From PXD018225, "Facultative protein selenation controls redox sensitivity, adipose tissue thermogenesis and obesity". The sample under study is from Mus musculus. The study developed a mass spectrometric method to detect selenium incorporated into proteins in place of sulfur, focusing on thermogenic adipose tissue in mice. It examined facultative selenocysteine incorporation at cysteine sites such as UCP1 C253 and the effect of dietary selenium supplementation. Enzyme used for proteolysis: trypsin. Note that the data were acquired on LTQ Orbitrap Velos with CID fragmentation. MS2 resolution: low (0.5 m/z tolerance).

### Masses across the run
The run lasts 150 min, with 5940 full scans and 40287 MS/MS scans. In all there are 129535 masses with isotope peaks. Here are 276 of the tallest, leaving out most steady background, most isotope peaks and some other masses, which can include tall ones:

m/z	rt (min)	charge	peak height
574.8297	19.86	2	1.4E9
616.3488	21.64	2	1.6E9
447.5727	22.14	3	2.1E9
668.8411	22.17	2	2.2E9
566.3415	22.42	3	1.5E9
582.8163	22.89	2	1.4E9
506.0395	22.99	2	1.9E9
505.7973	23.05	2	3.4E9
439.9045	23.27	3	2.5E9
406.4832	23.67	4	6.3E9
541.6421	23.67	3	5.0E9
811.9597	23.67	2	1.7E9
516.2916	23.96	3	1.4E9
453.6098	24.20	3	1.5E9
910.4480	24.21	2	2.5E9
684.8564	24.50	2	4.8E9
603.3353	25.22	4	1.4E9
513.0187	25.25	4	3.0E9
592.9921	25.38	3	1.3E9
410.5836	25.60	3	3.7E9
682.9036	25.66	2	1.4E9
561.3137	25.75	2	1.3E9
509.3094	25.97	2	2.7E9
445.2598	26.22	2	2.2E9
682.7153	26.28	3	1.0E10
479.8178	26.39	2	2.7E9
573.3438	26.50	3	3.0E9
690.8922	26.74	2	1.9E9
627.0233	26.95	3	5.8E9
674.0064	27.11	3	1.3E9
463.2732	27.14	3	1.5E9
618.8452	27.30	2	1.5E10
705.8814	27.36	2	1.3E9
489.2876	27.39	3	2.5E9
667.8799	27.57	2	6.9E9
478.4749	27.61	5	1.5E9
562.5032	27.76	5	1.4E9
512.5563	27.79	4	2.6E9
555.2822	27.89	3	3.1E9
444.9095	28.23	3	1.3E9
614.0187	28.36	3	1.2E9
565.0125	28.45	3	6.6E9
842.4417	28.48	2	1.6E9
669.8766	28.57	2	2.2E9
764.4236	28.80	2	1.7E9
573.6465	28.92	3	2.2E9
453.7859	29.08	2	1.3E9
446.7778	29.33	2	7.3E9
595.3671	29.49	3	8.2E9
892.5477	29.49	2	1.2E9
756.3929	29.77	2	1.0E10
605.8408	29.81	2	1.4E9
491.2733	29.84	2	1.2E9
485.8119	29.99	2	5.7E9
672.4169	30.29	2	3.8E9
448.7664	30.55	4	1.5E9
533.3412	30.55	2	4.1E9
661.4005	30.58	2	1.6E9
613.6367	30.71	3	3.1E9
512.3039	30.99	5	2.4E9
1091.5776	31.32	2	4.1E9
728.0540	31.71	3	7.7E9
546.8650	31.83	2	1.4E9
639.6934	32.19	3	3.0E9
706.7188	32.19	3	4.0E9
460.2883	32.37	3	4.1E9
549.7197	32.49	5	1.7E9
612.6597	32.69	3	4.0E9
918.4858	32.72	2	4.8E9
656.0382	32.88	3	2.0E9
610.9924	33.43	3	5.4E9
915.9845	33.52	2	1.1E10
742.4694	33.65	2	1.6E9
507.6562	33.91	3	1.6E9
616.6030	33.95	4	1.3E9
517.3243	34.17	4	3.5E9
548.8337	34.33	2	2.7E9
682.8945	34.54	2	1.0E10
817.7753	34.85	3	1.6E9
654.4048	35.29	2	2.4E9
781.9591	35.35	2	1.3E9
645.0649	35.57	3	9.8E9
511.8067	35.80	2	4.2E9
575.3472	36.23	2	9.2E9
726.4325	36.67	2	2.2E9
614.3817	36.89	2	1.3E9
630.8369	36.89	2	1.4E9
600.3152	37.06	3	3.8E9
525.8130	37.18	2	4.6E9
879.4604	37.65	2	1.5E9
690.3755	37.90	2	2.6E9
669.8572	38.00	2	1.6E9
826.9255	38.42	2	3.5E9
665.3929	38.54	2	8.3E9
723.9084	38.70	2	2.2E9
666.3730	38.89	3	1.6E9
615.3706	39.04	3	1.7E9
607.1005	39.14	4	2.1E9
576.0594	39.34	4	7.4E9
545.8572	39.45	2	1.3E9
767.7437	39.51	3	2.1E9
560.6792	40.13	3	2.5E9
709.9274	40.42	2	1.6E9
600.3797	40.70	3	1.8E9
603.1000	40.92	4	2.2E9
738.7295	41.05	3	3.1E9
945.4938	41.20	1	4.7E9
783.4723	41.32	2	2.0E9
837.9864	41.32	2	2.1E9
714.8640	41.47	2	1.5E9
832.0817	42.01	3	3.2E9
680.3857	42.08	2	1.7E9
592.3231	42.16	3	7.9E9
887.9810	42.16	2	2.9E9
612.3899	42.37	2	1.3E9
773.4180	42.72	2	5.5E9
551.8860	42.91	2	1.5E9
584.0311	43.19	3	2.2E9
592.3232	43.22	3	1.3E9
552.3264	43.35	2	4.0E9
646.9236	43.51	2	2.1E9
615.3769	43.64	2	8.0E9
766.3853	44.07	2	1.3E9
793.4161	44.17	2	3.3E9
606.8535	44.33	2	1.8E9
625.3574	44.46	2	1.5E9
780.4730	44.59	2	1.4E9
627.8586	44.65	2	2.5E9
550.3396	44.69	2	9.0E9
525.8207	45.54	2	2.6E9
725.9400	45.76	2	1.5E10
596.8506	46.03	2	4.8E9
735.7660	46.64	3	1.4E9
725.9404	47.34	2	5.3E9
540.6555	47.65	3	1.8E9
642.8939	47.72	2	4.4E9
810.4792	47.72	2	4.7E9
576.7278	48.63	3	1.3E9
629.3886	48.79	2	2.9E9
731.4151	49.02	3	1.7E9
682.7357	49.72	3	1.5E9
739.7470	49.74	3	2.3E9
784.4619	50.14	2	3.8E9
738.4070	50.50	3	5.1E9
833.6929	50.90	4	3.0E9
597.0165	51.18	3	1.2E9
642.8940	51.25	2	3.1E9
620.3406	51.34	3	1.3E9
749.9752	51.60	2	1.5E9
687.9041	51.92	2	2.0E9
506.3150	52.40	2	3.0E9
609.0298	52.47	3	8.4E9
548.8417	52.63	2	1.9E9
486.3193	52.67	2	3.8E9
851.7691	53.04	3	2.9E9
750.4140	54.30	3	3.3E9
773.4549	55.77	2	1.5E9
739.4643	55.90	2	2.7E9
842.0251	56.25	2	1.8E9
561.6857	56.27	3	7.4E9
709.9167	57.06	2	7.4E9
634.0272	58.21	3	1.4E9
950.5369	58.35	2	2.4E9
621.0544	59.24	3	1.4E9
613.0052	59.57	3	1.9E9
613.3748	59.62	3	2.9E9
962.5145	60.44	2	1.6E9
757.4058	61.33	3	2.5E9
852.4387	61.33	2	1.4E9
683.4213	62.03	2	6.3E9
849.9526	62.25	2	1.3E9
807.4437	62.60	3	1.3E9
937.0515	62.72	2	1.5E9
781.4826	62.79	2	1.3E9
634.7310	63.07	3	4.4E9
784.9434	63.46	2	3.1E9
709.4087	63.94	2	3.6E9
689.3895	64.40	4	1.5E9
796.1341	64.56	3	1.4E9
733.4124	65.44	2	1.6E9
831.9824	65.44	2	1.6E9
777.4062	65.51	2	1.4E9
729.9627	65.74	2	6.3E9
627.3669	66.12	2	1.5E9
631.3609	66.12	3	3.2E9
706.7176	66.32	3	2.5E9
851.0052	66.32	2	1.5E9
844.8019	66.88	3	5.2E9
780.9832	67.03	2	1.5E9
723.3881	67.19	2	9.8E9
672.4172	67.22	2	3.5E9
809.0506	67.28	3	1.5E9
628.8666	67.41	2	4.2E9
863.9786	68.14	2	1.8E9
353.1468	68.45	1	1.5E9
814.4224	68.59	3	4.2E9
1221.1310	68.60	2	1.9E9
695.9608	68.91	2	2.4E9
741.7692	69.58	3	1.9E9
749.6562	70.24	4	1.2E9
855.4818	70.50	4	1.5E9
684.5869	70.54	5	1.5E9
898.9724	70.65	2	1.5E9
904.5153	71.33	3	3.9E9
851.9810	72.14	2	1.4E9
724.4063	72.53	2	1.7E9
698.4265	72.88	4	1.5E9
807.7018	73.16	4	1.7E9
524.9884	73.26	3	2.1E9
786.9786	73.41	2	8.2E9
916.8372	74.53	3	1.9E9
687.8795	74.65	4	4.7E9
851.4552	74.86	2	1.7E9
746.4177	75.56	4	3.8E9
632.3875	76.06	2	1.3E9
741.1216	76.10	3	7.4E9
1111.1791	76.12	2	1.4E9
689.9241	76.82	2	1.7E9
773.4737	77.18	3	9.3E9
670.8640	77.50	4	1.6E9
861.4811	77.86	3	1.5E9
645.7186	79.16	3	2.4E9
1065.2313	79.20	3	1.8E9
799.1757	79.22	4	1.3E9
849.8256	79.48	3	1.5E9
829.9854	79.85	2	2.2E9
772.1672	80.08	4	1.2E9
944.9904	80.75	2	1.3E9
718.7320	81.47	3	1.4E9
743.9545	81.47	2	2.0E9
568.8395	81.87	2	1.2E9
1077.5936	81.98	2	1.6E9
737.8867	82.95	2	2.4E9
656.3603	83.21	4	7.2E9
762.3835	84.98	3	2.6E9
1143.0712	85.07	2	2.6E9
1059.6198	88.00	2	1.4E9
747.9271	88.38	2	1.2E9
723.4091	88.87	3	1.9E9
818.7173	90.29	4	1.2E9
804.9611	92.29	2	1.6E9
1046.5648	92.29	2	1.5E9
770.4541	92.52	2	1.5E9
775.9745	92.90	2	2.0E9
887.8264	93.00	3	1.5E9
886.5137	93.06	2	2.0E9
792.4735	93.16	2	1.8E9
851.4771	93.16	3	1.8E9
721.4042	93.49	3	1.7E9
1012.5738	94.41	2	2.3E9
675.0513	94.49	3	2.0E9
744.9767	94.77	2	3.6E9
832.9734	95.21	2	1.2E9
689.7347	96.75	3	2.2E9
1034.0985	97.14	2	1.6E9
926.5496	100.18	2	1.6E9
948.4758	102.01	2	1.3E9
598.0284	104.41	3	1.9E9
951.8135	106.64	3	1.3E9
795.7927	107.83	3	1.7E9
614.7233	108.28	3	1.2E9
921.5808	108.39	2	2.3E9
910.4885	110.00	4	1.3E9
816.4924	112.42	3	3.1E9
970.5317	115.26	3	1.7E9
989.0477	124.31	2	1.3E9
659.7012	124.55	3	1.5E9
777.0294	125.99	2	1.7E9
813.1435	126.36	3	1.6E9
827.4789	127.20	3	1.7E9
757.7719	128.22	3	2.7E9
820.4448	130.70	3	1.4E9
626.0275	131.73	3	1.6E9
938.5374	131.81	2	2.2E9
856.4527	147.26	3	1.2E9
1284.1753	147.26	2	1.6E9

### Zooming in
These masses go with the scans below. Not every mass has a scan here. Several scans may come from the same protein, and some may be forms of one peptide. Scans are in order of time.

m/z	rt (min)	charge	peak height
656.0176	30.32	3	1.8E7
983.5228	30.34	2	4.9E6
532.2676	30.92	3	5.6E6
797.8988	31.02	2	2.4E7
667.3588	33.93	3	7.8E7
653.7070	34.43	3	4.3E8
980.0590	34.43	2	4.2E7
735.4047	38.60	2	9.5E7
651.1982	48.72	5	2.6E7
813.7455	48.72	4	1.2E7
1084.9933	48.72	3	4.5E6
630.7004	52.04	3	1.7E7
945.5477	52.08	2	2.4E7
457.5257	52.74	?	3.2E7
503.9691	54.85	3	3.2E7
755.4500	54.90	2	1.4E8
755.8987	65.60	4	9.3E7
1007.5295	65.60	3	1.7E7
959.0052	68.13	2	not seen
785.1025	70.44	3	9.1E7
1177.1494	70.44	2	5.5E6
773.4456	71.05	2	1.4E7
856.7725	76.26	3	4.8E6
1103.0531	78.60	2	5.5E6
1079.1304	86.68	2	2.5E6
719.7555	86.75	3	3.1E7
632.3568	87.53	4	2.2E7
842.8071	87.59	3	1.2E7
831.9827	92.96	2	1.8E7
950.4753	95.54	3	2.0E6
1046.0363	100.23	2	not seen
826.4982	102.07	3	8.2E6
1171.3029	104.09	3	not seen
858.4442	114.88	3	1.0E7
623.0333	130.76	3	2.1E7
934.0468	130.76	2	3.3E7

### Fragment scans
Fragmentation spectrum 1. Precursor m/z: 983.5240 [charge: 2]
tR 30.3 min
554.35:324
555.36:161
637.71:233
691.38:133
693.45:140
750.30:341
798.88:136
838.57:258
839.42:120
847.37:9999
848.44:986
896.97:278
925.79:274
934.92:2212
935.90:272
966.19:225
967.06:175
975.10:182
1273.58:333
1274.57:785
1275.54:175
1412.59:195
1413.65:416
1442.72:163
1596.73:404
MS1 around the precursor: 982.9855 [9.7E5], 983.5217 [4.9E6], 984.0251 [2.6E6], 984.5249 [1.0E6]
Peptide call: SSVPPGPAPPLQFHPQGPR - 0.99
Source protein: Amine oxidase [copper-containing] 3 (Aoc3, O70423)
Interpreted peaks:
554.35 y5
637.71 y11^2
691.38 y6
750.30 y14^2
838.57 y7
839.42 y7 13C
847.37 y16^2
1273.58 y11

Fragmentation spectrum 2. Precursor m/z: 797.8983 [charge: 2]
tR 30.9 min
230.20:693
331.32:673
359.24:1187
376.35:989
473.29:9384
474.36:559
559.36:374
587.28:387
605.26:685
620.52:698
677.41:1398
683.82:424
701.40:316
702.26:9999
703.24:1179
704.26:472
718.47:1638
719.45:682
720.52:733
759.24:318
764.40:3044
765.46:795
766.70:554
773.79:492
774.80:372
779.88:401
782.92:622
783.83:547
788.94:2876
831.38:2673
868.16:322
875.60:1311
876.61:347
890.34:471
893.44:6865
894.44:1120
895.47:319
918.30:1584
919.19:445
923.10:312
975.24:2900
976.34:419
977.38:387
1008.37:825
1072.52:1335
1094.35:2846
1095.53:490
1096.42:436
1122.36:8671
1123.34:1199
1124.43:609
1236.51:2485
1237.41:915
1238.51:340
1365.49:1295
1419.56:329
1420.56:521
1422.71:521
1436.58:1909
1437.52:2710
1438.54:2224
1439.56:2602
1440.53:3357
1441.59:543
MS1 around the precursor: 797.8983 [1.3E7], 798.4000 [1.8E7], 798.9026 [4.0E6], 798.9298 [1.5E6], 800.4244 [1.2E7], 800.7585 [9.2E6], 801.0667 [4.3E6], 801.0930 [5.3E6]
Peptide call: (tmt)-EC(nem)DESGFPK(tmt) - 0.99
Source protein: VPS35 endosomal protein-sorting factor-like (Vps35l, Q8BWQ6)
Interpreted peaks:
331.32 a1
359.24 b1 or y1-NH3
376.35 y1
473.29 y2
474.36 y2 13C
559.36 a2
587.28 b2
620.52 y3
677.41 y4
702.26 b3
703.24 b3 13C
764.40 y5
765.46 y5 13C
788.94 precursor-H2O^2
831.38 b4
890.34 a5
893.44 y6
894.44 y6 13C
918.30 b5
919.19 b5 13C
975.24 b6
976.34 b6 13C
1008.37 y7
1122.36 b7
1123.34 b7 13C
1236.51 y8
1237.41 y8 13C

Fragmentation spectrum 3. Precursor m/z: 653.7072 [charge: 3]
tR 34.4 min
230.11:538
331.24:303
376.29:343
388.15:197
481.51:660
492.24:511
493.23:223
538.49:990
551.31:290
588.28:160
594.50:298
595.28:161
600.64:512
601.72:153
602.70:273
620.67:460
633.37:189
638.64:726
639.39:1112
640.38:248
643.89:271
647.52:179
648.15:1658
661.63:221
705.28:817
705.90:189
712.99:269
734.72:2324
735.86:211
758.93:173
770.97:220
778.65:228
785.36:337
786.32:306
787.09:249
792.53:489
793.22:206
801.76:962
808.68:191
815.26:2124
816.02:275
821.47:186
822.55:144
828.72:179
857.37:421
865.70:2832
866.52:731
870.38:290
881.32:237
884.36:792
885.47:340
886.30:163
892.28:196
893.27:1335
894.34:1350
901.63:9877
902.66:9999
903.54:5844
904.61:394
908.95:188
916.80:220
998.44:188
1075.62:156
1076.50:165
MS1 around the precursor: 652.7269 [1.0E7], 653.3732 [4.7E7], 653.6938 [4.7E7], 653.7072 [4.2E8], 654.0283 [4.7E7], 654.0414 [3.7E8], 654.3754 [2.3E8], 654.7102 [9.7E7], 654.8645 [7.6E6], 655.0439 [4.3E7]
Peptide call: (tmt)-TGYSFVNC(nem)K(tmt)K(tmt) - 0.99
Source protein: Elongation factor Ts, mitochondrial (Tsfm, Q9CZR8)
Interpreted peaks:
331.24 b1
376.29 y1
538.49 y4^2
551.31 b3
648.15 precursor-H2O^3
661.63 y6^2
705.28 y7^2
785.36 b5
792.53 b9^2
815.26 y9^2
884.36 b6
885.47 b6 13C

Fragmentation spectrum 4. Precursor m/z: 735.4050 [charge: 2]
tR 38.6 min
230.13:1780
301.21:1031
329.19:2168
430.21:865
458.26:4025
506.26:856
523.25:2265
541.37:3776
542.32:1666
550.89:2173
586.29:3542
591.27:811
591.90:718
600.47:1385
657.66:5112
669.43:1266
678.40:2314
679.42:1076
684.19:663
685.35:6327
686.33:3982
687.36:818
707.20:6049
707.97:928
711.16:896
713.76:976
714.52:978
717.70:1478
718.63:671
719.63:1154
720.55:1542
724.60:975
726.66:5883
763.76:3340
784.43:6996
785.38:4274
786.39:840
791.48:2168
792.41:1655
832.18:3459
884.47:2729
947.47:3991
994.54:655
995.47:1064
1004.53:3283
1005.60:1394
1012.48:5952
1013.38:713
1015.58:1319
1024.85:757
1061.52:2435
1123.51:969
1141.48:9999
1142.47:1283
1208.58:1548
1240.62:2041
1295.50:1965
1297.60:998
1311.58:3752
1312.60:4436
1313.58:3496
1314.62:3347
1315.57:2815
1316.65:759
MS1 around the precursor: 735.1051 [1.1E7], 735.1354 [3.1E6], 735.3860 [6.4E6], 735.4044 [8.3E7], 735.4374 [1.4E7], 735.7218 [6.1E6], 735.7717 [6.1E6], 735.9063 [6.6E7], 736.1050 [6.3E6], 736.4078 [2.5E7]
Peptide call: (tmt)-VEQVVYGGFSR - 0.99
Source protein: Glucosaminyl (N-acetyl) transferase 2 (I blood group) (Gcnt2, Q7TPQ8)
Interpreted peaks:
301.21 a1
329.19 b1
430.21 a2
458.26 b2
523.25 y5
586.29 b3
685.35 b4
726.66 precursor-H2O^2
784.43 b5
785.38 y7
786.39 y7 13C
884.47 y8
947.47 b6
994.54 y9-H2O
995.47 y9-NH3
1004.53 b7
1005.60 b7 13C
1012.48 y9
1013.38 y9 13C
1061.52 b8
1123.51 y10-H2O
1141.48 y10
1142.47 y10 13C
1208.58 b9
1295.50 b10

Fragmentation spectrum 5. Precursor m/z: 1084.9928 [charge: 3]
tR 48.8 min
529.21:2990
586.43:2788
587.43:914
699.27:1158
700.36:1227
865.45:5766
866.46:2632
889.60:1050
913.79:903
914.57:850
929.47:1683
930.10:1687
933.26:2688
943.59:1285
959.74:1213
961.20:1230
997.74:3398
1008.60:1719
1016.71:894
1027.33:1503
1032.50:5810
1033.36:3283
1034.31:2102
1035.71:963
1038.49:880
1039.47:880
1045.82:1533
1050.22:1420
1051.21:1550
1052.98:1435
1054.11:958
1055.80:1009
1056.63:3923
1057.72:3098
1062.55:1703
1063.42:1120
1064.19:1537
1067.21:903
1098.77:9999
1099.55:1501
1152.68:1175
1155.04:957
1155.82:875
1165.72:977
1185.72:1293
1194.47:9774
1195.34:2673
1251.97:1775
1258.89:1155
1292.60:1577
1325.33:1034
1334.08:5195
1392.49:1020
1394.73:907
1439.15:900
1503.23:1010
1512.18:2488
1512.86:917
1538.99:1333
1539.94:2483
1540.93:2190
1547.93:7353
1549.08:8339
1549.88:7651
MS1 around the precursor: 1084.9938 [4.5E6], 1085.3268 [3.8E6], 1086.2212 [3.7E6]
Peptide call: (tmt)-YK(tmt)DGTELELK(tmt)ESDIK(tmt)PLK(tmt) isolated at M+1 - 0.99
Source protein: Delta(14)-sterol reductase LBR (Lbr, Q3U9G9)
Interpreted peaks:
586.43 y3
587.43 y3 13C
865.45 b3
866.46 b3 13C
929.47 y10^2
933.26 b10^2
943.59 y4
959.74 b17^3
997.74 b11^2
1056.63 y5
1057.72 y5 13C
1098.77 b13^2
1152.68 b6
1155.04 b14^2
1165.72 y14^2
1194.47 y15^2
1251.97 y16^2
1258.89 y7
1334.08 b15^2
1394.73 b8
1439.15 b17^2

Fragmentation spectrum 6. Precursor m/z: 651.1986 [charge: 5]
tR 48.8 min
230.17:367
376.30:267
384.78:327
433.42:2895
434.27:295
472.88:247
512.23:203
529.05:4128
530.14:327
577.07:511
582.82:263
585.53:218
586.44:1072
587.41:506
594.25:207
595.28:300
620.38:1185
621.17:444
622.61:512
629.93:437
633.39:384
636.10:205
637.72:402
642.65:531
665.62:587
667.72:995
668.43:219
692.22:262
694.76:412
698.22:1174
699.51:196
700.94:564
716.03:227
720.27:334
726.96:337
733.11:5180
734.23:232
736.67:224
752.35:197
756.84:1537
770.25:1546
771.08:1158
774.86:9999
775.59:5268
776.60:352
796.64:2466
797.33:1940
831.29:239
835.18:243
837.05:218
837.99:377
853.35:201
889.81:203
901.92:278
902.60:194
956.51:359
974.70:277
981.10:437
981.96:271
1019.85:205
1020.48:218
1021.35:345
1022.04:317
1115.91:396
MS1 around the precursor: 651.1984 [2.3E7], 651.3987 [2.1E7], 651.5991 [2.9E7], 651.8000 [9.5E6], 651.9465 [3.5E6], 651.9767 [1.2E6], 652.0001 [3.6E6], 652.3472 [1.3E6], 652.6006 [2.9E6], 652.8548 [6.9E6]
Peptide call: (tmt)-YK(tmt)DGTELELK(tmt)ESDIK(tmt)PLK(tmt) - 0.99
Source protein: Delta(14)-sterol reductase LBR (Lbr, Q3U9G9)
Interpreted peaks:
376.30 y1
433.42 b3^2
529.05 y5^2
586.44 y3
587.41 y3 13C
620.38 y10^3
698.22 b8^2
733.11 b13^3
796.64 y15^3

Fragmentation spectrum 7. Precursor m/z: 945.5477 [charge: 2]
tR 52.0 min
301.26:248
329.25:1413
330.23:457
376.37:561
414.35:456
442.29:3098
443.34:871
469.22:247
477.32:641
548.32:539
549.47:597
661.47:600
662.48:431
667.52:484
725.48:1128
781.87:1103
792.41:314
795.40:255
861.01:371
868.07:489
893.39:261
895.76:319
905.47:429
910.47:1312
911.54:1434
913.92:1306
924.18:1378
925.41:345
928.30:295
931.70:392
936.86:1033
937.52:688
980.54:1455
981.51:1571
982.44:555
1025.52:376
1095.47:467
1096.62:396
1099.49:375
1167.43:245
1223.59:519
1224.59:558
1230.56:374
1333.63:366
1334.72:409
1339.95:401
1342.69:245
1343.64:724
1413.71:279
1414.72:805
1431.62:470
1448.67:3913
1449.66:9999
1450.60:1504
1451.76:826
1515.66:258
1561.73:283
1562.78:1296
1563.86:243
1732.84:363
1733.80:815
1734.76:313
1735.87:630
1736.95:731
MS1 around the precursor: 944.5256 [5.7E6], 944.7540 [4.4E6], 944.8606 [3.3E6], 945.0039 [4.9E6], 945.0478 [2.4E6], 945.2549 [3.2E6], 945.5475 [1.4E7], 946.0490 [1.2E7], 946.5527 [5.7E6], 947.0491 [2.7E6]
Peptide call: (tmt)-VIPQGADSTMLATK(tmt) - 0.99
Source protein: Nuclear pore complex protein Nup214 (Nup214, Q80U93)
Interpreted peaks:
301.26 a1
329.25 b1
376.37 y1
414.35 a2
442.29 b2
443.34 b2 13C
477.32 y2
548.32 y3
661.47 y4
781.87 y13^2
792.41 y5
795.40 b6
910.47 b7
980.54 y7
1095.47 y8
1096.62 y8 13C
1223.59 y10
1333.63 y11-H2O
1334.72 y11-NH3
1342.69 b11
1413.71 b12
1431.62 y12-NH3
1448.67 y12
1561.73 y13

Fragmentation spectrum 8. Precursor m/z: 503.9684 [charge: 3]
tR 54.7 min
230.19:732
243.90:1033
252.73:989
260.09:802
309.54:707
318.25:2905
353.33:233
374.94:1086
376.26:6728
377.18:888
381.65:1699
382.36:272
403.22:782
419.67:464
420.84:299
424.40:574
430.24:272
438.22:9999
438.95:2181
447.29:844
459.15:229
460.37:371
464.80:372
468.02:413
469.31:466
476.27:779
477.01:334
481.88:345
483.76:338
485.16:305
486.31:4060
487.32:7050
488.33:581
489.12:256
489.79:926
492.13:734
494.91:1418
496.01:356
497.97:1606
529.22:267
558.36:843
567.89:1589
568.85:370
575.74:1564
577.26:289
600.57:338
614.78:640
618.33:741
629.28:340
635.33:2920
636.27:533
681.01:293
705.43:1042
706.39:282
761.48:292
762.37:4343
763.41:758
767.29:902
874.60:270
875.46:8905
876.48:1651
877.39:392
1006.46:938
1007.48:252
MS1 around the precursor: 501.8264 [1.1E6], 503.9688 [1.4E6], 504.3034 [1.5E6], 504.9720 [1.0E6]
Peptide call: (tmt)-TQVFGLMQK(tmt) - 0.99
Source protein: Integrin alpha-M (Itgam, P05555)
Interpreted peaks:
252.73 y2^2
318.25 y3^2
353.33 b4^2
374.94 y4^2
376.26 y1
377.18 y1 13C
381.65 b5^2
403.22 y5^2
438.22 b6^2
459.15 b2
486.31 y2-H2O
494.91 b7-H2O^2
497.97 precursor-H2O^3
558.36 b3
567.89 b8^2
618.33 y3-NH3
635.33 y3
636.27 y3 13C
705.43 b4
706.39 b4 13C
762.37 b5
763.41 b5 13C
875.46 b6
876.48 b6 13C
1006.46 b7
1007.48 b7 13C

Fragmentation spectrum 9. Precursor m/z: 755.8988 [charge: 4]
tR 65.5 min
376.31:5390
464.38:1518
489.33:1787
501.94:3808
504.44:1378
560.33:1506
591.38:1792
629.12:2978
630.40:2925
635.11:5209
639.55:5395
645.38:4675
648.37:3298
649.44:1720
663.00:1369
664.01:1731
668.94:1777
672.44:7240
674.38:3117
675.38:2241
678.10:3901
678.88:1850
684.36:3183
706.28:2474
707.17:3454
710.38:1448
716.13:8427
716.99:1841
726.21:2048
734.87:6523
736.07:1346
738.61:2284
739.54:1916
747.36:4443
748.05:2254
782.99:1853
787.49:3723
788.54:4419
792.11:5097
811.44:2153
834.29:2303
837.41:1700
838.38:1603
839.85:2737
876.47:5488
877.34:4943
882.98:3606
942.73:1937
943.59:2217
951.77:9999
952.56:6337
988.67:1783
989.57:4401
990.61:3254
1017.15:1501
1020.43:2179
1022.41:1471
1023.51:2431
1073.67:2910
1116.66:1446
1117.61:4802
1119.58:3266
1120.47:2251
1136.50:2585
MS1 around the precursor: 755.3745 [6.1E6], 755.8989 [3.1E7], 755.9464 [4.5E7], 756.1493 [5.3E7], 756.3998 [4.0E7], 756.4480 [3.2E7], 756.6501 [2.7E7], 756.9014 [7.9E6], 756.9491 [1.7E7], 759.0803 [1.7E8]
Peptide call: (tmt)-TTPMDSTGVPHVLEHTVLC(nem)GSQK(tmt) - 0.99
Source protein: Presequence protease, mitochondrial (Pitrm1, Q8K411)
Interpreted peaks:
376.31 y1
504.44 y2
591.38 y3
630.40 y4-H2O
648.37 y4
649.44 y4 13C
664.01 y9^2
876.47 y5
951.77 y14^2
989.57 y6
990.61 y6 13C
1020.43 b8
1119.58 b9
1120.47 b9 13C

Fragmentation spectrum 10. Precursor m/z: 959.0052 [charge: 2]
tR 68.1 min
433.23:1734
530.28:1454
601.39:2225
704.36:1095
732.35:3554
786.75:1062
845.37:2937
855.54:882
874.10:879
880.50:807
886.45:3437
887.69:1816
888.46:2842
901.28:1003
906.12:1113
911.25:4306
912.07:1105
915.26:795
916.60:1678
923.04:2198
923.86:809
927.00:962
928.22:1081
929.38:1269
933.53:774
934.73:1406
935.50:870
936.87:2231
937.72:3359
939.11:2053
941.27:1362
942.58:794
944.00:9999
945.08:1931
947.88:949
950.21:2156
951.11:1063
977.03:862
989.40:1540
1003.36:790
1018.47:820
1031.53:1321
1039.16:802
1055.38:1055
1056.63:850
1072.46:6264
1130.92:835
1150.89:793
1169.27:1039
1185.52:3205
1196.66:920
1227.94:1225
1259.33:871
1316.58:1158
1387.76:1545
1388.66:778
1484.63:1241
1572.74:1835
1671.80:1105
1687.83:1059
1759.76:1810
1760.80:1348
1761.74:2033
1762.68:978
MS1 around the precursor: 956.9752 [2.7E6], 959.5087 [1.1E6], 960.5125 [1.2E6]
Peptide call: (tmt)-DGQAMLWDLNE(-h2o)GK(tmt) - 0.60 or (tmt)-DGQAMLWD(-h2o)LNEGK(tmt) - 0.25
The fragments leave the site open.
Source protein: Small ribosomal subunit protein RACK1 (Rack1, P68040)
Interpreted peaks for the first candidate:
433.23 y2
530.28 b3
601.39 b4
704.36 a5
732.35 b5
845.37 b6
886.45 y6
950.21 precursor-H2O^2
1003.36 a7
1031.53 b7
1072.46 y7
1185.52 y8
1316.58 y9
1387.76 y10
1388.66 y10 13C
1484.63 b11
1572.74 y12

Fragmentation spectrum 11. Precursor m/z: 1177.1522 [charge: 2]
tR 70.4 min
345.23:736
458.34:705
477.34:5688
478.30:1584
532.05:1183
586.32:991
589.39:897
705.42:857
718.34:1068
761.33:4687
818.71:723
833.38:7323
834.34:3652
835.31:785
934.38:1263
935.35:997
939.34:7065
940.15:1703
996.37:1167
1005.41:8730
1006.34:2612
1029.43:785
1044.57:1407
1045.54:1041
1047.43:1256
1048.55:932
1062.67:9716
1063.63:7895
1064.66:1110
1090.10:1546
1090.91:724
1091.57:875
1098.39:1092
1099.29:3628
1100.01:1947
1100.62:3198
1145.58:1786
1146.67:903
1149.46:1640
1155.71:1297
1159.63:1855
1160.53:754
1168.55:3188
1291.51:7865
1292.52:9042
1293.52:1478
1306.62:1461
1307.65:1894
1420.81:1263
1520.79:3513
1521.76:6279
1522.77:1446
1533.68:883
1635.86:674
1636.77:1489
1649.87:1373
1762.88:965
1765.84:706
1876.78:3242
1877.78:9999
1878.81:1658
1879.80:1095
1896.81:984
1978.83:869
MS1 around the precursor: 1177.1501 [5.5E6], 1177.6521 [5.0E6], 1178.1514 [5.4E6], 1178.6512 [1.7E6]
Peptide call: (tmt)-DIMEDTIEDK(tmt)LDTK(tmt) - 0.99
Source protein: Syntaxin-binding protein 1 (Stxbp1, O08599)
Interpreted peaks:
345.23 b1
458.34 b2
477.34 y2
478.30 y2 13C
589.39 b3
705.42 y4
718.34 b4
761.33 y9^2
818.71 y10^2
833.38 b5
834.34 b5 13C
934.38 b6
1005.41 y13^2
1029.43 b7-H2O
1044.57 y5-H2O
1045.54 y5-H2O 13C
1047.43 b7
1048.55 b7 13C
1062.67 y5
1063.63 y5 13C
1159.63 y6-H2O
1160.53 y6-H2O 13C
1168.55 precursor-H2O^2
1291.51 b9
1306.62 y7
1520.79 y9
1635.86 y10
1876.78 b12

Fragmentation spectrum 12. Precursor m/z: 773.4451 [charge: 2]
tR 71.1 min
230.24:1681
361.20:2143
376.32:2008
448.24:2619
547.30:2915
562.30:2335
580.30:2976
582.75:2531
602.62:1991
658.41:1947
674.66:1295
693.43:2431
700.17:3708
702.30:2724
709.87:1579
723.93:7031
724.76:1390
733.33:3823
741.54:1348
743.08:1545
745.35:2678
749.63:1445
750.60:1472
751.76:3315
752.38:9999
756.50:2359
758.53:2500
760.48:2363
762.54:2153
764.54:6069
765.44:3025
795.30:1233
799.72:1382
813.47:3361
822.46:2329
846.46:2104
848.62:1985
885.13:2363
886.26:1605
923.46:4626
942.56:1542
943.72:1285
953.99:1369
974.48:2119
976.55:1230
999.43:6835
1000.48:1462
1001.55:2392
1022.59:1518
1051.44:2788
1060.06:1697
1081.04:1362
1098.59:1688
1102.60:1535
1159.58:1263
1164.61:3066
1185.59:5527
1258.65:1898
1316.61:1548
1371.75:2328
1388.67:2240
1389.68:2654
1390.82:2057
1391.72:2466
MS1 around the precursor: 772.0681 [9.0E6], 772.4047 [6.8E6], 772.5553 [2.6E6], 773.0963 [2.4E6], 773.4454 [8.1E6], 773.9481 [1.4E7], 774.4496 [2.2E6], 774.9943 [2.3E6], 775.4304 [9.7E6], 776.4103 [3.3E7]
Peptide call: (tmt)-MSVWLQQGVLR - 0.99
Source protein: Anaphase-promoting complex subunit 2 (Anapc2, Q8BZQ7)
Interpreted peaks:
361.20 b1
448.24 b2
547.30 b3
700.17 y6
733.33 b4
764.54 precursor-H2O^2
813.47 y7
846.46 b5
974.48 b6
999.43 y8
1000.48 y8 13C
1098.59 y9
1102.60 b7
1159.58 b8
1185.59 y10
1258.65 b9
1371.75 b10

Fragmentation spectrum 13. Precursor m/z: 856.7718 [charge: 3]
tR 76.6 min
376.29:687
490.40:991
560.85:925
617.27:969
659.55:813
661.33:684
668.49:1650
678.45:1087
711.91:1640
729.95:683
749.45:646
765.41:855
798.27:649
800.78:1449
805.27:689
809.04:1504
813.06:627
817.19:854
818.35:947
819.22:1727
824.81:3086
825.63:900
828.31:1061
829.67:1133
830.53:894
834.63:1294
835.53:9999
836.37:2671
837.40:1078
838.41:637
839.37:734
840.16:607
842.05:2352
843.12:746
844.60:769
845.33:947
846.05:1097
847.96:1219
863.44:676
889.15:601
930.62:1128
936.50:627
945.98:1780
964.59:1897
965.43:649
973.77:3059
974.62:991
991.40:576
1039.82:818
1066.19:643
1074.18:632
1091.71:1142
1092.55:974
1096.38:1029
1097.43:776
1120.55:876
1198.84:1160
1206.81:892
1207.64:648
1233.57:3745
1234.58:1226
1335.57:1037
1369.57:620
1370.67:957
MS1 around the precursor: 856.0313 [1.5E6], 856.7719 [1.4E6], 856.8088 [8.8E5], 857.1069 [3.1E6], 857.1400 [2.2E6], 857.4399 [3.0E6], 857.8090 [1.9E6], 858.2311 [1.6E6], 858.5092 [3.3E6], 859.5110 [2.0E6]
Peptide call: (tmt)-VEQYLEELPDTEQSGMNK(tmt) - 0.90
Source protein: DENN domain-containing protein 2B (Dennd2b, Q924W7)
Interpreted peaks:
376.29 y1
490.40 y2
661.33 y4-NH3
668.49 y10^2
678.45 y4
749.45 b4
765.41 y5
945.98 b14^2
991.40 b6
1039.82 b16^2
1120.55 b7 or y17^2
1233.57 b8
1234.58 b8 13C
1335.57 y10

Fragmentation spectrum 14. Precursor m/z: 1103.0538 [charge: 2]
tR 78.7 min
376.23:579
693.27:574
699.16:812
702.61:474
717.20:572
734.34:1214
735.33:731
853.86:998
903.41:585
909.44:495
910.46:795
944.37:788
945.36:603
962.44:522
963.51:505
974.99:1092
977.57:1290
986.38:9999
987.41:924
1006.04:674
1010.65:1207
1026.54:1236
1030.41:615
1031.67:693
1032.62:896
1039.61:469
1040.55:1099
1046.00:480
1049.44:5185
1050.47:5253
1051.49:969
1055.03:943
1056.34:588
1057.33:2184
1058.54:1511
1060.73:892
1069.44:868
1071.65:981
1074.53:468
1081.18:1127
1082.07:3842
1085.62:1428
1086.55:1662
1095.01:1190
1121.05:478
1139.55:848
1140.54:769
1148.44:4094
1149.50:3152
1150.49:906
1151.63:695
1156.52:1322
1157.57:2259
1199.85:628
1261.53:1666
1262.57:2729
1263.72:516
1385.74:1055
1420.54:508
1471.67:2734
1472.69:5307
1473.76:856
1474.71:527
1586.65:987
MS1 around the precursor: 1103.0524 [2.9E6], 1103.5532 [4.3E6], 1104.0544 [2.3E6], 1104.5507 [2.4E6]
Peptide call: FSPNSSNPIIVSC(nem)GWDK(tmt) - 0.99
Source protein: Small ribosomal subunit protein RACK1 (Rack1, P68040)
Interpreted peaks:
376.23 y1
717.20 b7-NH3
734.34 y4
735.33 y4 13C
962.44 y5
986.38 y15^2
1049.44 y6
1057.33 b10
1095.01 precursor-NH3^2
1139.55 b11-NH3
1140.54 b11-NH3 13C
1148.44 y7
1149.50 y7 13C
1156.52 b11
1261.53 y8
1471.67 y10

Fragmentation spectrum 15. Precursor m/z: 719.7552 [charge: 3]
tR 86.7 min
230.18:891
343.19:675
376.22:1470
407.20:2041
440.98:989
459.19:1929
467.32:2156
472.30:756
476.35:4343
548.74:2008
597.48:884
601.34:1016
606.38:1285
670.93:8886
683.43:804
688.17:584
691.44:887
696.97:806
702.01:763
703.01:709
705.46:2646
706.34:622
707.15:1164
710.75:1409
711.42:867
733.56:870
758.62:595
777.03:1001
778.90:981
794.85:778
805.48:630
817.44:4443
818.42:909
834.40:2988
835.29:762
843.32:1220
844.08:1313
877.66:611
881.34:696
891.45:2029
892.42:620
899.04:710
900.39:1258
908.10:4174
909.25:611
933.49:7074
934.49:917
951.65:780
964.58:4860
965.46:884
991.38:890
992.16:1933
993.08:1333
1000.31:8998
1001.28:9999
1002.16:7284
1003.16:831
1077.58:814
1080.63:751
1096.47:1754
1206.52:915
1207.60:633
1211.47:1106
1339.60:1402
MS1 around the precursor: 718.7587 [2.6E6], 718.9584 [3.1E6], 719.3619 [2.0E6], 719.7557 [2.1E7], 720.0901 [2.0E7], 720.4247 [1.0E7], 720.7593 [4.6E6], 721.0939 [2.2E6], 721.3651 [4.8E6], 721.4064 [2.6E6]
Peptide call: (tmt)-IEETDFLEAFK(tmt)K(tmt) - 0.99
Source protein: ATPase family gene 2 protein homolog B (Afg2b, A0A7N9VSG0)
Interpreted peaks:
343.19 b1
376.22 y1
440.98 y3^2
472.30 b2
476.35 y4^2
597.48 y6^2
601.34 b3
670.93 y7^2
733.56 y2
778.90 y9^2
817.44 b5
818.42 b5 13C
843.32 y10^2
891.45 b11^2
899.04 y11-H2O^2
908.10 y11^2
933.49 y4-H2O
934.49 y4-H2O 13C
951.65 y4
964.58 b6
965.46 b6 13C
1077.58 b7
1080.63 y5
1206.52 b8
1207.60 b8 13C

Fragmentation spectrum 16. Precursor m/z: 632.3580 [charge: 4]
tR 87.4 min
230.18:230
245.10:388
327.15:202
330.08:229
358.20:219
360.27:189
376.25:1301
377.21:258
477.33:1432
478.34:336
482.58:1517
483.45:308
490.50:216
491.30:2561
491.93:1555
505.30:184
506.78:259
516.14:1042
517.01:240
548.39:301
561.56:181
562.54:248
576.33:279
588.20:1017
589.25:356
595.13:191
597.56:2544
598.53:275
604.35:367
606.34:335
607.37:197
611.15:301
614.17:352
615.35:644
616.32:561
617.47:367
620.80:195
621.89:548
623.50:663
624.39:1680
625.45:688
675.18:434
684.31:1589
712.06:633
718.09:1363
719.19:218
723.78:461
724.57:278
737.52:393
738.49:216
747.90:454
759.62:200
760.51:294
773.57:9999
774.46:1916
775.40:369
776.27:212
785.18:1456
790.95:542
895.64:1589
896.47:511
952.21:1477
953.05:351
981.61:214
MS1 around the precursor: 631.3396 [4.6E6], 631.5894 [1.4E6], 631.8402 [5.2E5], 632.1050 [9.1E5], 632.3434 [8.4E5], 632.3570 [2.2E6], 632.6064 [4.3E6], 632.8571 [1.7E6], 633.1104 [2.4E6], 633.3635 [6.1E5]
Peptide call: (tmt)-GPSSEAMHLGHLVPFIFTK(tmt) - 0.99
Source protein: Tryptophan--tRNA ligase, cytoplasmic (Wars1, P32921)
Interpreted peaks:
376.25 y1
377.21 y1 13C
477.33 y2
478.34 y2 13C
491.30 y6^2
516.14 b13^3
597.56 y8^2 or b15^3
606.34 y3-H2O
624.39 y3
625.45 y3 13C
684.31 b17^3
718.09 b18^3
737.52 y4
738.49 y4 13C
773.57 b13^2
895.64 b15^2
952.21 b16^2
981.61 y6

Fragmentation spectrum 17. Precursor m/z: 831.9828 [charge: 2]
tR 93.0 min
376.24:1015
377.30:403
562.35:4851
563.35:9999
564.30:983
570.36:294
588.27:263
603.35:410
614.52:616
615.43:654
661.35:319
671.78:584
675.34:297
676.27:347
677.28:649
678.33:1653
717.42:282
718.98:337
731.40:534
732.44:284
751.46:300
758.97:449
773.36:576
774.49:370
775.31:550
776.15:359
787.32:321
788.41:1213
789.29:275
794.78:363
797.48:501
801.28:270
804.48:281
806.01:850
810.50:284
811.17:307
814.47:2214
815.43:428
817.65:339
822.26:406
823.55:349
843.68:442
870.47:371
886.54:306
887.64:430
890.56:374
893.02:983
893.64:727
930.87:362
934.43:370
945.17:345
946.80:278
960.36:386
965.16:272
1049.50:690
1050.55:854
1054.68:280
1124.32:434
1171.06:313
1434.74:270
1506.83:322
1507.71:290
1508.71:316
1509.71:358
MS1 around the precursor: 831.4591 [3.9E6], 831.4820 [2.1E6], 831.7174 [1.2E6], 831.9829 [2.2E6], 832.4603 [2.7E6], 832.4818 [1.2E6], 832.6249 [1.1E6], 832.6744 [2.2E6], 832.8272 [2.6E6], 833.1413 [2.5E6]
Peptide call: (tmt)-GVIDYIFYSK(tmt) - 0.90
Source protein: CCR4-NOT transcription complex subunit 6-like (Cnot6l, Q8VEG6)
Interpreted peaks:
376.24 y1
614.52 b4
773.36 y4
774.49 y4 13C
886.54 y5
890.56 b6
1049.50 y6

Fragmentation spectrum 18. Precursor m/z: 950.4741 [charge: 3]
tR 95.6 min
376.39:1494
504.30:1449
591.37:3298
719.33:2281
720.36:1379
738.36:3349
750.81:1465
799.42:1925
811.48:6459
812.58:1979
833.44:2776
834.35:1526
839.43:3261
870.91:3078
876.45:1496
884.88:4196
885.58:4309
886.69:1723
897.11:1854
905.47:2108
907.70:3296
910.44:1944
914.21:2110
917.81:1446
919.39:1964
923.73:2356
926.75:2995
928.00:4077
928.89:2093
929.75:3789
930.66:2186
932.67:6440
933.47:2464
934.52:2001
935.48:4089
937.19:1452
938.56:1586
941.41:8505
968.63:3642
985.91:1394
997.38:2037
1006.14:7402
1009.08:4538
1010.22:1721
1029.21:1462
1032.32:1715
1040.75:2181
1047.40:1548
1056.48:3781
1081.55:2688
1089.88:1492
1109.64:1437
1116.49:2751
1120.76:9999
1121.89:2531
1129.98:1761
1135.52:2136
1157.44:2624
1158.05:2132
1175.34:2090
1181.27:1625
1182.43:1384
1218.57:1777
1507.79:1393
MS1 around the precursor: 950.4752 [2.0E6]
Peptide call: (tmt)-NRPEEFMEMNNFIETFSQK(tmt) - 0.99
Source protein: Sorting nexin-7 (Snx7, Q9CY18)
Interpreted peaks:
504.30 y2
591.37 y3
738.36 y4
811.48 b11^2
839.43 y5
884.88 b12^2
941.41 b13^2
968.63 y6
1006.14 b14^2
1047.40 b15-H2O^2
1056.48 b15^2
1081.55 y7
1116.49 b7-NH3
1129.98 b16^2
1507.79 b10

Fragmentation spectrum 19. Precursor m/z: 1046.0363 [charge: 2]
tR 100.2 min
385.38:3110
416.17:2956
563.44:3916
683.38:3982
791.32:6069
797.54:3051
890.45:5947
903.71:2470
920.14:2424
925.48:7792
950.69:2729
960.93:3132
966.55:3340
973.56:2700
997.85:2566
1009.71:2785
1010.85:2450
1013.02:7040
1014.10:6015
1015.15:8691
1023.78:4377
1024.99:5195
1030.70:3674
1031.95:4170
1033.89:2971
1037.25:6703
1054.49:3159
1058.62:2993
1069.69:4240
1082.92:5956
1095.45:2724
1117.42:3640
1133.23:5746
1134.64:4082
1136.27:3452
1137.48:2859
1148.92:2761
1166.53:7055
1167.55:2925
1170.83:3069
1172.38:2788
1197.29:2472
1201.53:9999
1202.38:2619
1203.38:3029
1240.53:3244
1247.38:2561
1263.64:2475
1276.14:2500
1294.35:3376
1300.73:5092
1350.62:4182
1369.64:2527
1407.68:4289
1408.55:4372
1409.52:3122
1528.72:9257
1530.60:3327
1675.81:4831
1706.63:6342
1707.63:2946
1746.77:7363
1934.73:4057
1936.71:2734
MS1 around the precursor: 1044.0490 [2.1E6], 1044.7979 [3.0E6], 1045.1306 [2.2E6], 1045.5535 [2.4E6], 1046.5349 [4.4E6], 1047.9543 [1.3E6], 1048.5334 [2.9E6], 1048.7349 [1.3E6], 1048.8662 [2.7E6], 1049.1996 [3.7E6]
Peptide call: (tmt)-DAFC(nem)VFEQNQGLPLR - 0.99
Source protein: Amine oxidase [copper-containing] 3 (Aoc3, O70423)
Interpreted peaks:
385.38 y3
416.17 b2
563.44 b3
683.38 y6
791.32 b4
797.54 y7
890.45 b5
925.48 y8
1037.25 precursor-H2O^2
1054.49 y9
1166.53 b7
1167.55 b7 13C
1201.53 y10
1202.38 y10 13C
1300.73 y11
1408.55 b9
1409.52 b9 13C
1528.72 y12
1675.81 y13
1706.63 b12
1707.63 b12 13C
1746.77 y14

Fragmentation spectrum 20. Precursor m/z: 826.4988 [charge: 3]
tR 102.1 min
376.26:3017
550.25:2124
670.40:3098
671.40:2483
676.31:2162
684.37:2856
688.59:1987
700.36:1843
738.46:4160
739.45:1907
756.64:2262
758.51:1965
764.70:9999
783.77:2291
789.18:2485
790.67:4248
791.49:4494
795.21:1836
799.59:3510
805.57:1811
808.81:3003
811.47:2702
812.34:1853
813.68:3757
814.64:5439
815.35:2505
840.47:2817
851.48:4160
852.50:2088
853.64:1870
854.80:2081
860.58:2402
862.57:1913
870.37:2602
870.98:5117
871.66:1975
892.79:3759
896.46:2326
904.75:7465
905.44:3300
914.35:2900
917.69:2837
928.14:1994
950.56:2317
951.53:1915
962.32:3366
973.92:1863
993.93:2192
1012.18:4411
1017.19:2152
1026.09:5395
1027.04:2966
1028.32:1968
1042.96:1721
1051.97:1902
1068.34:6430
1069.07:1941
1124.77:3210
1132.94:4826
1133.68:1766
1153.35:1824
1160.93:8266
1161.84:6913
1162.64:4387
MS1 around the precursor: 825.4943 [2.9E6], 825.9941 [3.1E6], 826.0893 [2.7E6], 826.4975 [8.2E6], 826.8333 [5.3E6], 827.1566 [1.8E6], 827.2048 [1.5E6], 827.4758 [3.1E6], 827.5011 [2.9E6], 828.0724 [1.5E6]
Peptide call: (tmt)-IIVDELK(tmt)Q(deam)EVISTSSK(tmt) - 0.95
Source protein: Small ribosomal subunit protein RACK1 (Rack1, P68040)
Interpreted peaks:
376.26 y1
550.25 y3
670.40 b4
738.46 y5
739.45 y5 13C
764.70 b9^2
783.77 y10^2
799.59 b5
840.47 y11^2
851.48 y6
852.50 y6 13C
870.98 b11^2
904.75 y12^2
914.35 b12^2
950.56 y7
962.32 y13^2
1068.34 y15^2

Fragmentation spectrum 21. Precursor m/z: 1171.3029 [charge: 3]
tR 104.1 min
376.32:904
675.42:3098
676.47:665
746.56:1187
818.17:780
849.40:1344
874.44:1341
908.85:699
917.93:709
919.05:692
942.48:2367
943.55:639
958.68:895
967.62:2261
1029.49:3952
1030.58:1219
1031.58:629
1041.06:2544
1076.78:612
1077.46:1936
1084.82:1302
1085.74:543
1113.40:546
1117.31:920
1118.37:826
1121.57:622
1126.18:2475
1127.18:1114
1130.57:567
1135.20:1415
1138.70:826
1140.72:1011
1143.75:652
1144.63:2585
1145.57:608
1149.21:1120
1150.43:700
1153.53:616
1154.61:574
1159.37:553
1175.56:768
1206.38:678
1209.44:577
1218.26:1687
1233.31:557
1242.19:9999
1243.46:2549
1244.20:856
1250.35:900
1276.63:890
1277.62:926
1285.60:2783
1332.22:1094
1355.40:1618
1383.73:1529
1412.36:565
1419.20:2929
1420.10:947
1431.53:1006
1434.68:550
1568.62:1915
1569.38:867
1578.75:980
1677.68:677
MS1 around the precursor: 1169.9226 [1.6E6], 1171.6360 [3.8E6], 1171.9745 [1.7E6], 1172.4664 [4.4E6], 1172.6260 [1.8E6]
Peptide call: (tmt)-FTQQDIDEAK(tmt)LSVFSTVDSPVAPSDK(tmt) - 0.99
Source protein: Presequence protease, mitochondrial (Pitrm1, Q8K411)
Interpreted peaks:
376.32 y1
675.42 y4
676.47 y4 13C
746.56 y5
818.17 b10^2
849.40 b5
917.93 b12^2
942.48 y7
943.55 y7 13C
958.68 b13-H2O^2
967.62 b13^2
1029.49 y8
1030.58 y8 13C
1041.06 b14^2
1077.46 b7
1084.82 b15^2
1126.18 b16-H2O^2
1135.20 b16^2
1144.63 y9
1145.57 y9 13C
1153.53 y18^2
1175.56 b17-H2O^2
1206.38 b8
1218.26 y19^2
1233.31 b18-H2O^2
1242.19 b18^2
1243.46 y10
1276.63 b19-H2O^2
1277.62 b9
1285.60 b19^2
1332.22 y21^2
1383.73 b21^2
1419.20 b22^2
1431.53 y12
1568.62 y25^2 or b25^2
1578.75 y13
1677.68 y14

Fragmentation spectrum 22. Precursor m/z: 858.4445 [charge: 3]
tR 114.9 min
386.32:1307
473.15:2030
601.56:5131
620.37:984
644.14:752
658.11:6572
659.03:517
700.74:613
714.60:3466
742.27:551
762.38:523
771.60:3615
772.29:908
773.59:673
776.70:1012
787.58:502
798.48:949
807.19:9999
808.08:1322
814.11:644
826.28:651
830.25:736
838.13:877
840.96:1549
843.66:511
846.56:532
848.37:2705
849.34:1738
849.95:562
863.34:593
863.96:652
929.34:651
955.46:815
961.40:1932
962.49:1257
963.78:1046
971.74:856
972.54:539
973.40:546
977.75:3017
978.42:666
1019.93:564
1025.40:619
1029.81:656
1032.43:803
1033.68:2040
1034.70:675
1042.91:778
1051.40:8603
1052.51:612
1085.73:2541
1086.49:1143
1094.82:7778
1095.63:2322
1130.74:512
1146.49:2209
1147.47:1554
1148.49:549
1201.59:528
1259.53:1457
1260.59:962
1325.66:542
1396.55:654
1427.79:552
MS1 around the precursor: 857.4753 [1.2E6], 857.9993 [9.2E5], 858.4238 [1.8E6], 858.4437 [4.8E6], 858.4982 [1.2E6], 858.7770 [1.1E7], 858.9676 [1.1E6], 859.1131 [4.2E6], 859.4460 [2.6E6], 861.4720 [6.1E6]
Peptide call: (tmt)-HLYTLDGGDIINALC(nem)FSPNR - 0.99
Source protein: Small ribosomal subunit protein RACK1 (Rack1, P68040)
Interpreted peaks:
386.32 y3
473.15 y4
601.56 b9^2
620.37 y5
658.11 b10^2
714.60 b11^2
762.38 b12-H2O^2
771.60 b12^2
807.19 b13^2
830.25 y6-H2O
848.37 y6
849.34 y6 13C
849.95 y15-H2O^2
863.96 b14^2
955.46 b6-NH3
961.40 y7
962.49 y7 13C
977.75 b15^2
1032.43 y8
1051.40 b16^2
1085.73 b17-H2O^2
1094.82 b17^2
1146.49 y9
1147.47 y9 13C
1201.59 b9
1259.53 y10
1260.59 y10 13C
1427.79 b11

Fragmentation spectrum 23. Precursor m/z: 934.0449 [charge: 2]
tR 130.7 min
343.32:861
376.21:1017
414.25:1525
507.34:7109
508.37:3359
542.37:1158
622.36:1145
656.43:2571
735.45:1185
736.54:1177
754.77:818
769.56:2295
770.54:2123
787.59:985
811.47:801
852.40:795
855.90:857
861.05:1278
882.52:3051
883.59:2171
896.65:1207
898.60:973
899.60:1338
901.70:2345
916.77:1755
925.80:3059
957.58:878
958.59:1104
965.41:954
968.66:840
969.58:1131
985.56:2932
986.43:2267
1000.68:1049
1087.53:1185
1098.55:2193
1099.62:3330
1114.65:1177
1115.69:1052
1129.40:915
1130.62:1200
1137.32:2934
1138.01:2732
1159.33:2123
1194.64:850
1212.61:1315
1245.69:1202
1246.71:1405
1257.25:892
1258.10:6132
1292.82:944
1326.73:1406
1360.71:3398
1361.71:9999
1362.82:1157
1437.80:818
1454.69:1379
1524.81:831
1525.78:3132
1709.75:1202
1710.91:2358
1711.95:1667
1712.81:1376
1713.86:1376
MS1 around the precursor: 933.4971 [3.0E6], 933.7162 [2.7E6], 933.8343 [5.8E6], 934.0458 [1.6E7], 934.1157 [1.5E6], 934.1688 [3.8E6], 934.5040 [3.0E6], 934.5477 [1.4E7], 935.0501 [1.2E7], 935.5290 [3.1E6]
Peptide call: (tmt)-LAQNILSYLDMK(tmt) - 0.99
Source protein: BAG family molecular chaperone regulator 5 (Bag5, Q8CI32)
Interpreted peaks:
343.32 b1
376.21 y1
414.25 b2
507.34 y2
542.37 b3
622.36 y3
656.43 b4
735.45 y4
769.56 b5
882.52 b6
883.59 b6 13C
898.60 y5
969.58 b7
985.56 y6
986.43 y6 13C
1098.55 y7
1114.65 b8-H2O
1115.69 b8-H2O 13C
1194.64 y8-NH3
1245.69 b9
1360.71 b10
1524.81 y11

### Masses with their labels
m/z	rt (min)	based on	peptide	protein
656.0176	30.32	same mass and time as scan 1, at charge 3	SSVPPGPAPPLQFHPQGPR	Aoc3
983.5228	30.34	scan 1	SSVPPGPAPPLQFHPQGPR	Aoc3
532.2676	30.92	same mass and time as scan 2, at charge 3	(tmt)-EC(nem)DESGFPK(tmt)	Vps35l
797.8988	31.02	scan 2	(tmt)-EC(nem)DESGFPK(tmt)	Vps35l
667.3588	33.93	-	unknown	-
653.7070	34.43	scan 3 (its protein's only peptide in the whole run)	(tmt)-TGYSFVNC(nem)K(tmt)K(tmt)	Tsfm (rests on one peptide)
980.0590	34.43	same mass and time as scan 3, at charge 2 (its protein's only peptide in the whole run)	(tmt)-TGYSFVNC(nem)K(tmt)K(tmt)	Tsfm (rests on one peptide)
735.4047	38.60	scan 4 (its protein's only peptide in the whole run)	(tmt)-VEQVVYGGFSR	Gcnt2 (rests on one peptide)
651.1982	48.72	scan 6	(tmt)-YK(tmt)DGTELELK(tmt)ESDIK(tmt)PLK(tmt)	Lbr
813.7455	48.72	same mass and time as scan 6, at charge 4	(tmt)-YK(tmt)DGTELELK(tmt)ESDIK(tmt)PLK(tmt)	Lbr
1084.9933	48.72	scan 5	(tmt)-YK(tmt)DGTELELK(tmt)ESDIK(tmt)PLK(tmt) isolated at M+1	Lbr
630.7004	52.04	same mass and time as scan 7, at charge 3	(tmt)-VIPQGADSTMLATK(tmt)	Nup214
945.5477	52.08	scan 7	(tmt)-VIPQGADSTMLATK(tmt)	Nup214
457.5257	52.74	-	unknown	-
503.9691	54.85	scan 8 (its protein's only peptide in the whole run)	(tmt)-TQVFGLMQK(tmt)	Itgam (rests on one peptide)
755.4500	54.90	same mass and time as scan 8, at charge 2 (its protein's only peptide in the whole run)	(tmt)-TQVFGLMQK(tmt)	Itgam (rests on one peptide)
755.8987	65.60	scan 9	(tmt)-TTPMDSTGVPHVLEHTVLC(nem)GSQK(tmt)	Pitrm1
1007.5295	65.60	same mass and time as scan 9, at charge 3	(tmt)-TTPMDSTGVPHVLEHTVLC(nem)GSQK(tmt)	Pitrm1
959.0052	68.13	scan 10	(tmt)-DGQAMLWDLNE(-h2o)GK(tmt) (site uncertain)	Rack1
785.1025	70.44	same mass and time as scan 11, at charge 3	(tmt)-DIMEDTIEDK(tmt)LDTK(tmt)	Stxbp1
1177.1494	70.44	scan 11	(tmt)-DIMEDTIEDK(tmt)LDTK(tmt)	Stxbp1
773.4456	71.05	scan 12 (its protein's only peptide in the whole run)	(tmt)-MSVWLQQGVLR	Anapc2 (rests on one peptide)
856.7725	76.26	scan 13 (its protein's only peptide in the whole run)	(tmt)-VEQYLEELPDTEQSGMNK(tmt)	Dennd2b (rests on one peptide)
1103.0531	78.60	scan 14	FSPNSSNPIIVSC(nem)GWDK(tmt)	Rack1
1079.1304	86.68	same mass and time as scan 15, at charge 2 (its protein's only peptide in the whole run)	(tmt)-IEETDFLEAFK(tmt)K(tmt)	Afg2b (rests on one peptide)
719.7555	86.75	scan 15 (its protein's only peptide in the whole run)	(tmt)-IEETDFLEAFK(tmt)K(tmt)	Afg2b (rests on one peptide)
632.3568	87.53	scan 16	(tmt)-GPSSEAMHLGHLVPFIFTK(tmt)	Wars1
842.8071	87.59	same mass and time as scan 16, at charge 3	(tmt)-GPSSEAMHLGHLVPFIFTK(tmt)	Wars1
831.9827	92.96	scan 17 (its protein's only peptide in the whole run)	(tmt)-GVIDYIFYSK(tmt)	Cnot6l (rests on one peptide)
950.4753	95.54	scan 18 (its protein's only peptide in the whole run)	(tmt)-NRPEEFMEMNNFIETFSQK(tmt)	Snx7 (rests on one peptide)
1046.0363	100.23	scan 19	(tmt)-DAFC(nem)VFEQNQGLPLR	Aoc3
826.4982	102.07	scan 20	(tmt)-IIVDELK(tmt)Q(deam)EVISTSSK(tmt)	Rack1
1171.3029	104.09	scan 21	(tmt)-FTQQDIDEAK(tmt)LSVFSTVDSPVAPSDK(tmt)	Pitrm1
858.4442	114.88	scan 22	(tmt)-HLYTLDGGDIINALC(nem)FSPNR	Rack1
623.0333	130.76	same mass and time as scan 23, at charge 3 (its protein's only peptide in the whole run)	(tmt)-LAQNILSYLDMK(tmt)	Bag5 (rests on one peptide)
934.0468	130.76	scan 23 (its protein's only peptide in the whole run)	(tmt)-LAQNILSYLDMK(tmt)	Bag5 (rests on one peptide)

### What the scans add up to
- Scans 1 and 19: 2 peptides of Amine oxidase [copper-containing] 3 (Aoc3, O70423). These scans cover residues 304-322 and 427-441 of its 765 residues.
- Scans 9 and 21: 2 peptides of Presequence protease, mitochondrial (Pitrm1, Q8K411). These scans cover residues 94-116 and 946-971 of its 1036 residues.
- Scans 10, 14, 20 and 22: 4 peptides of Small ribosomal subunit protein RACK1 (Rack1, P68040). These scans cover residues 156-172, 213-245 and 265-280 of its 317 residues.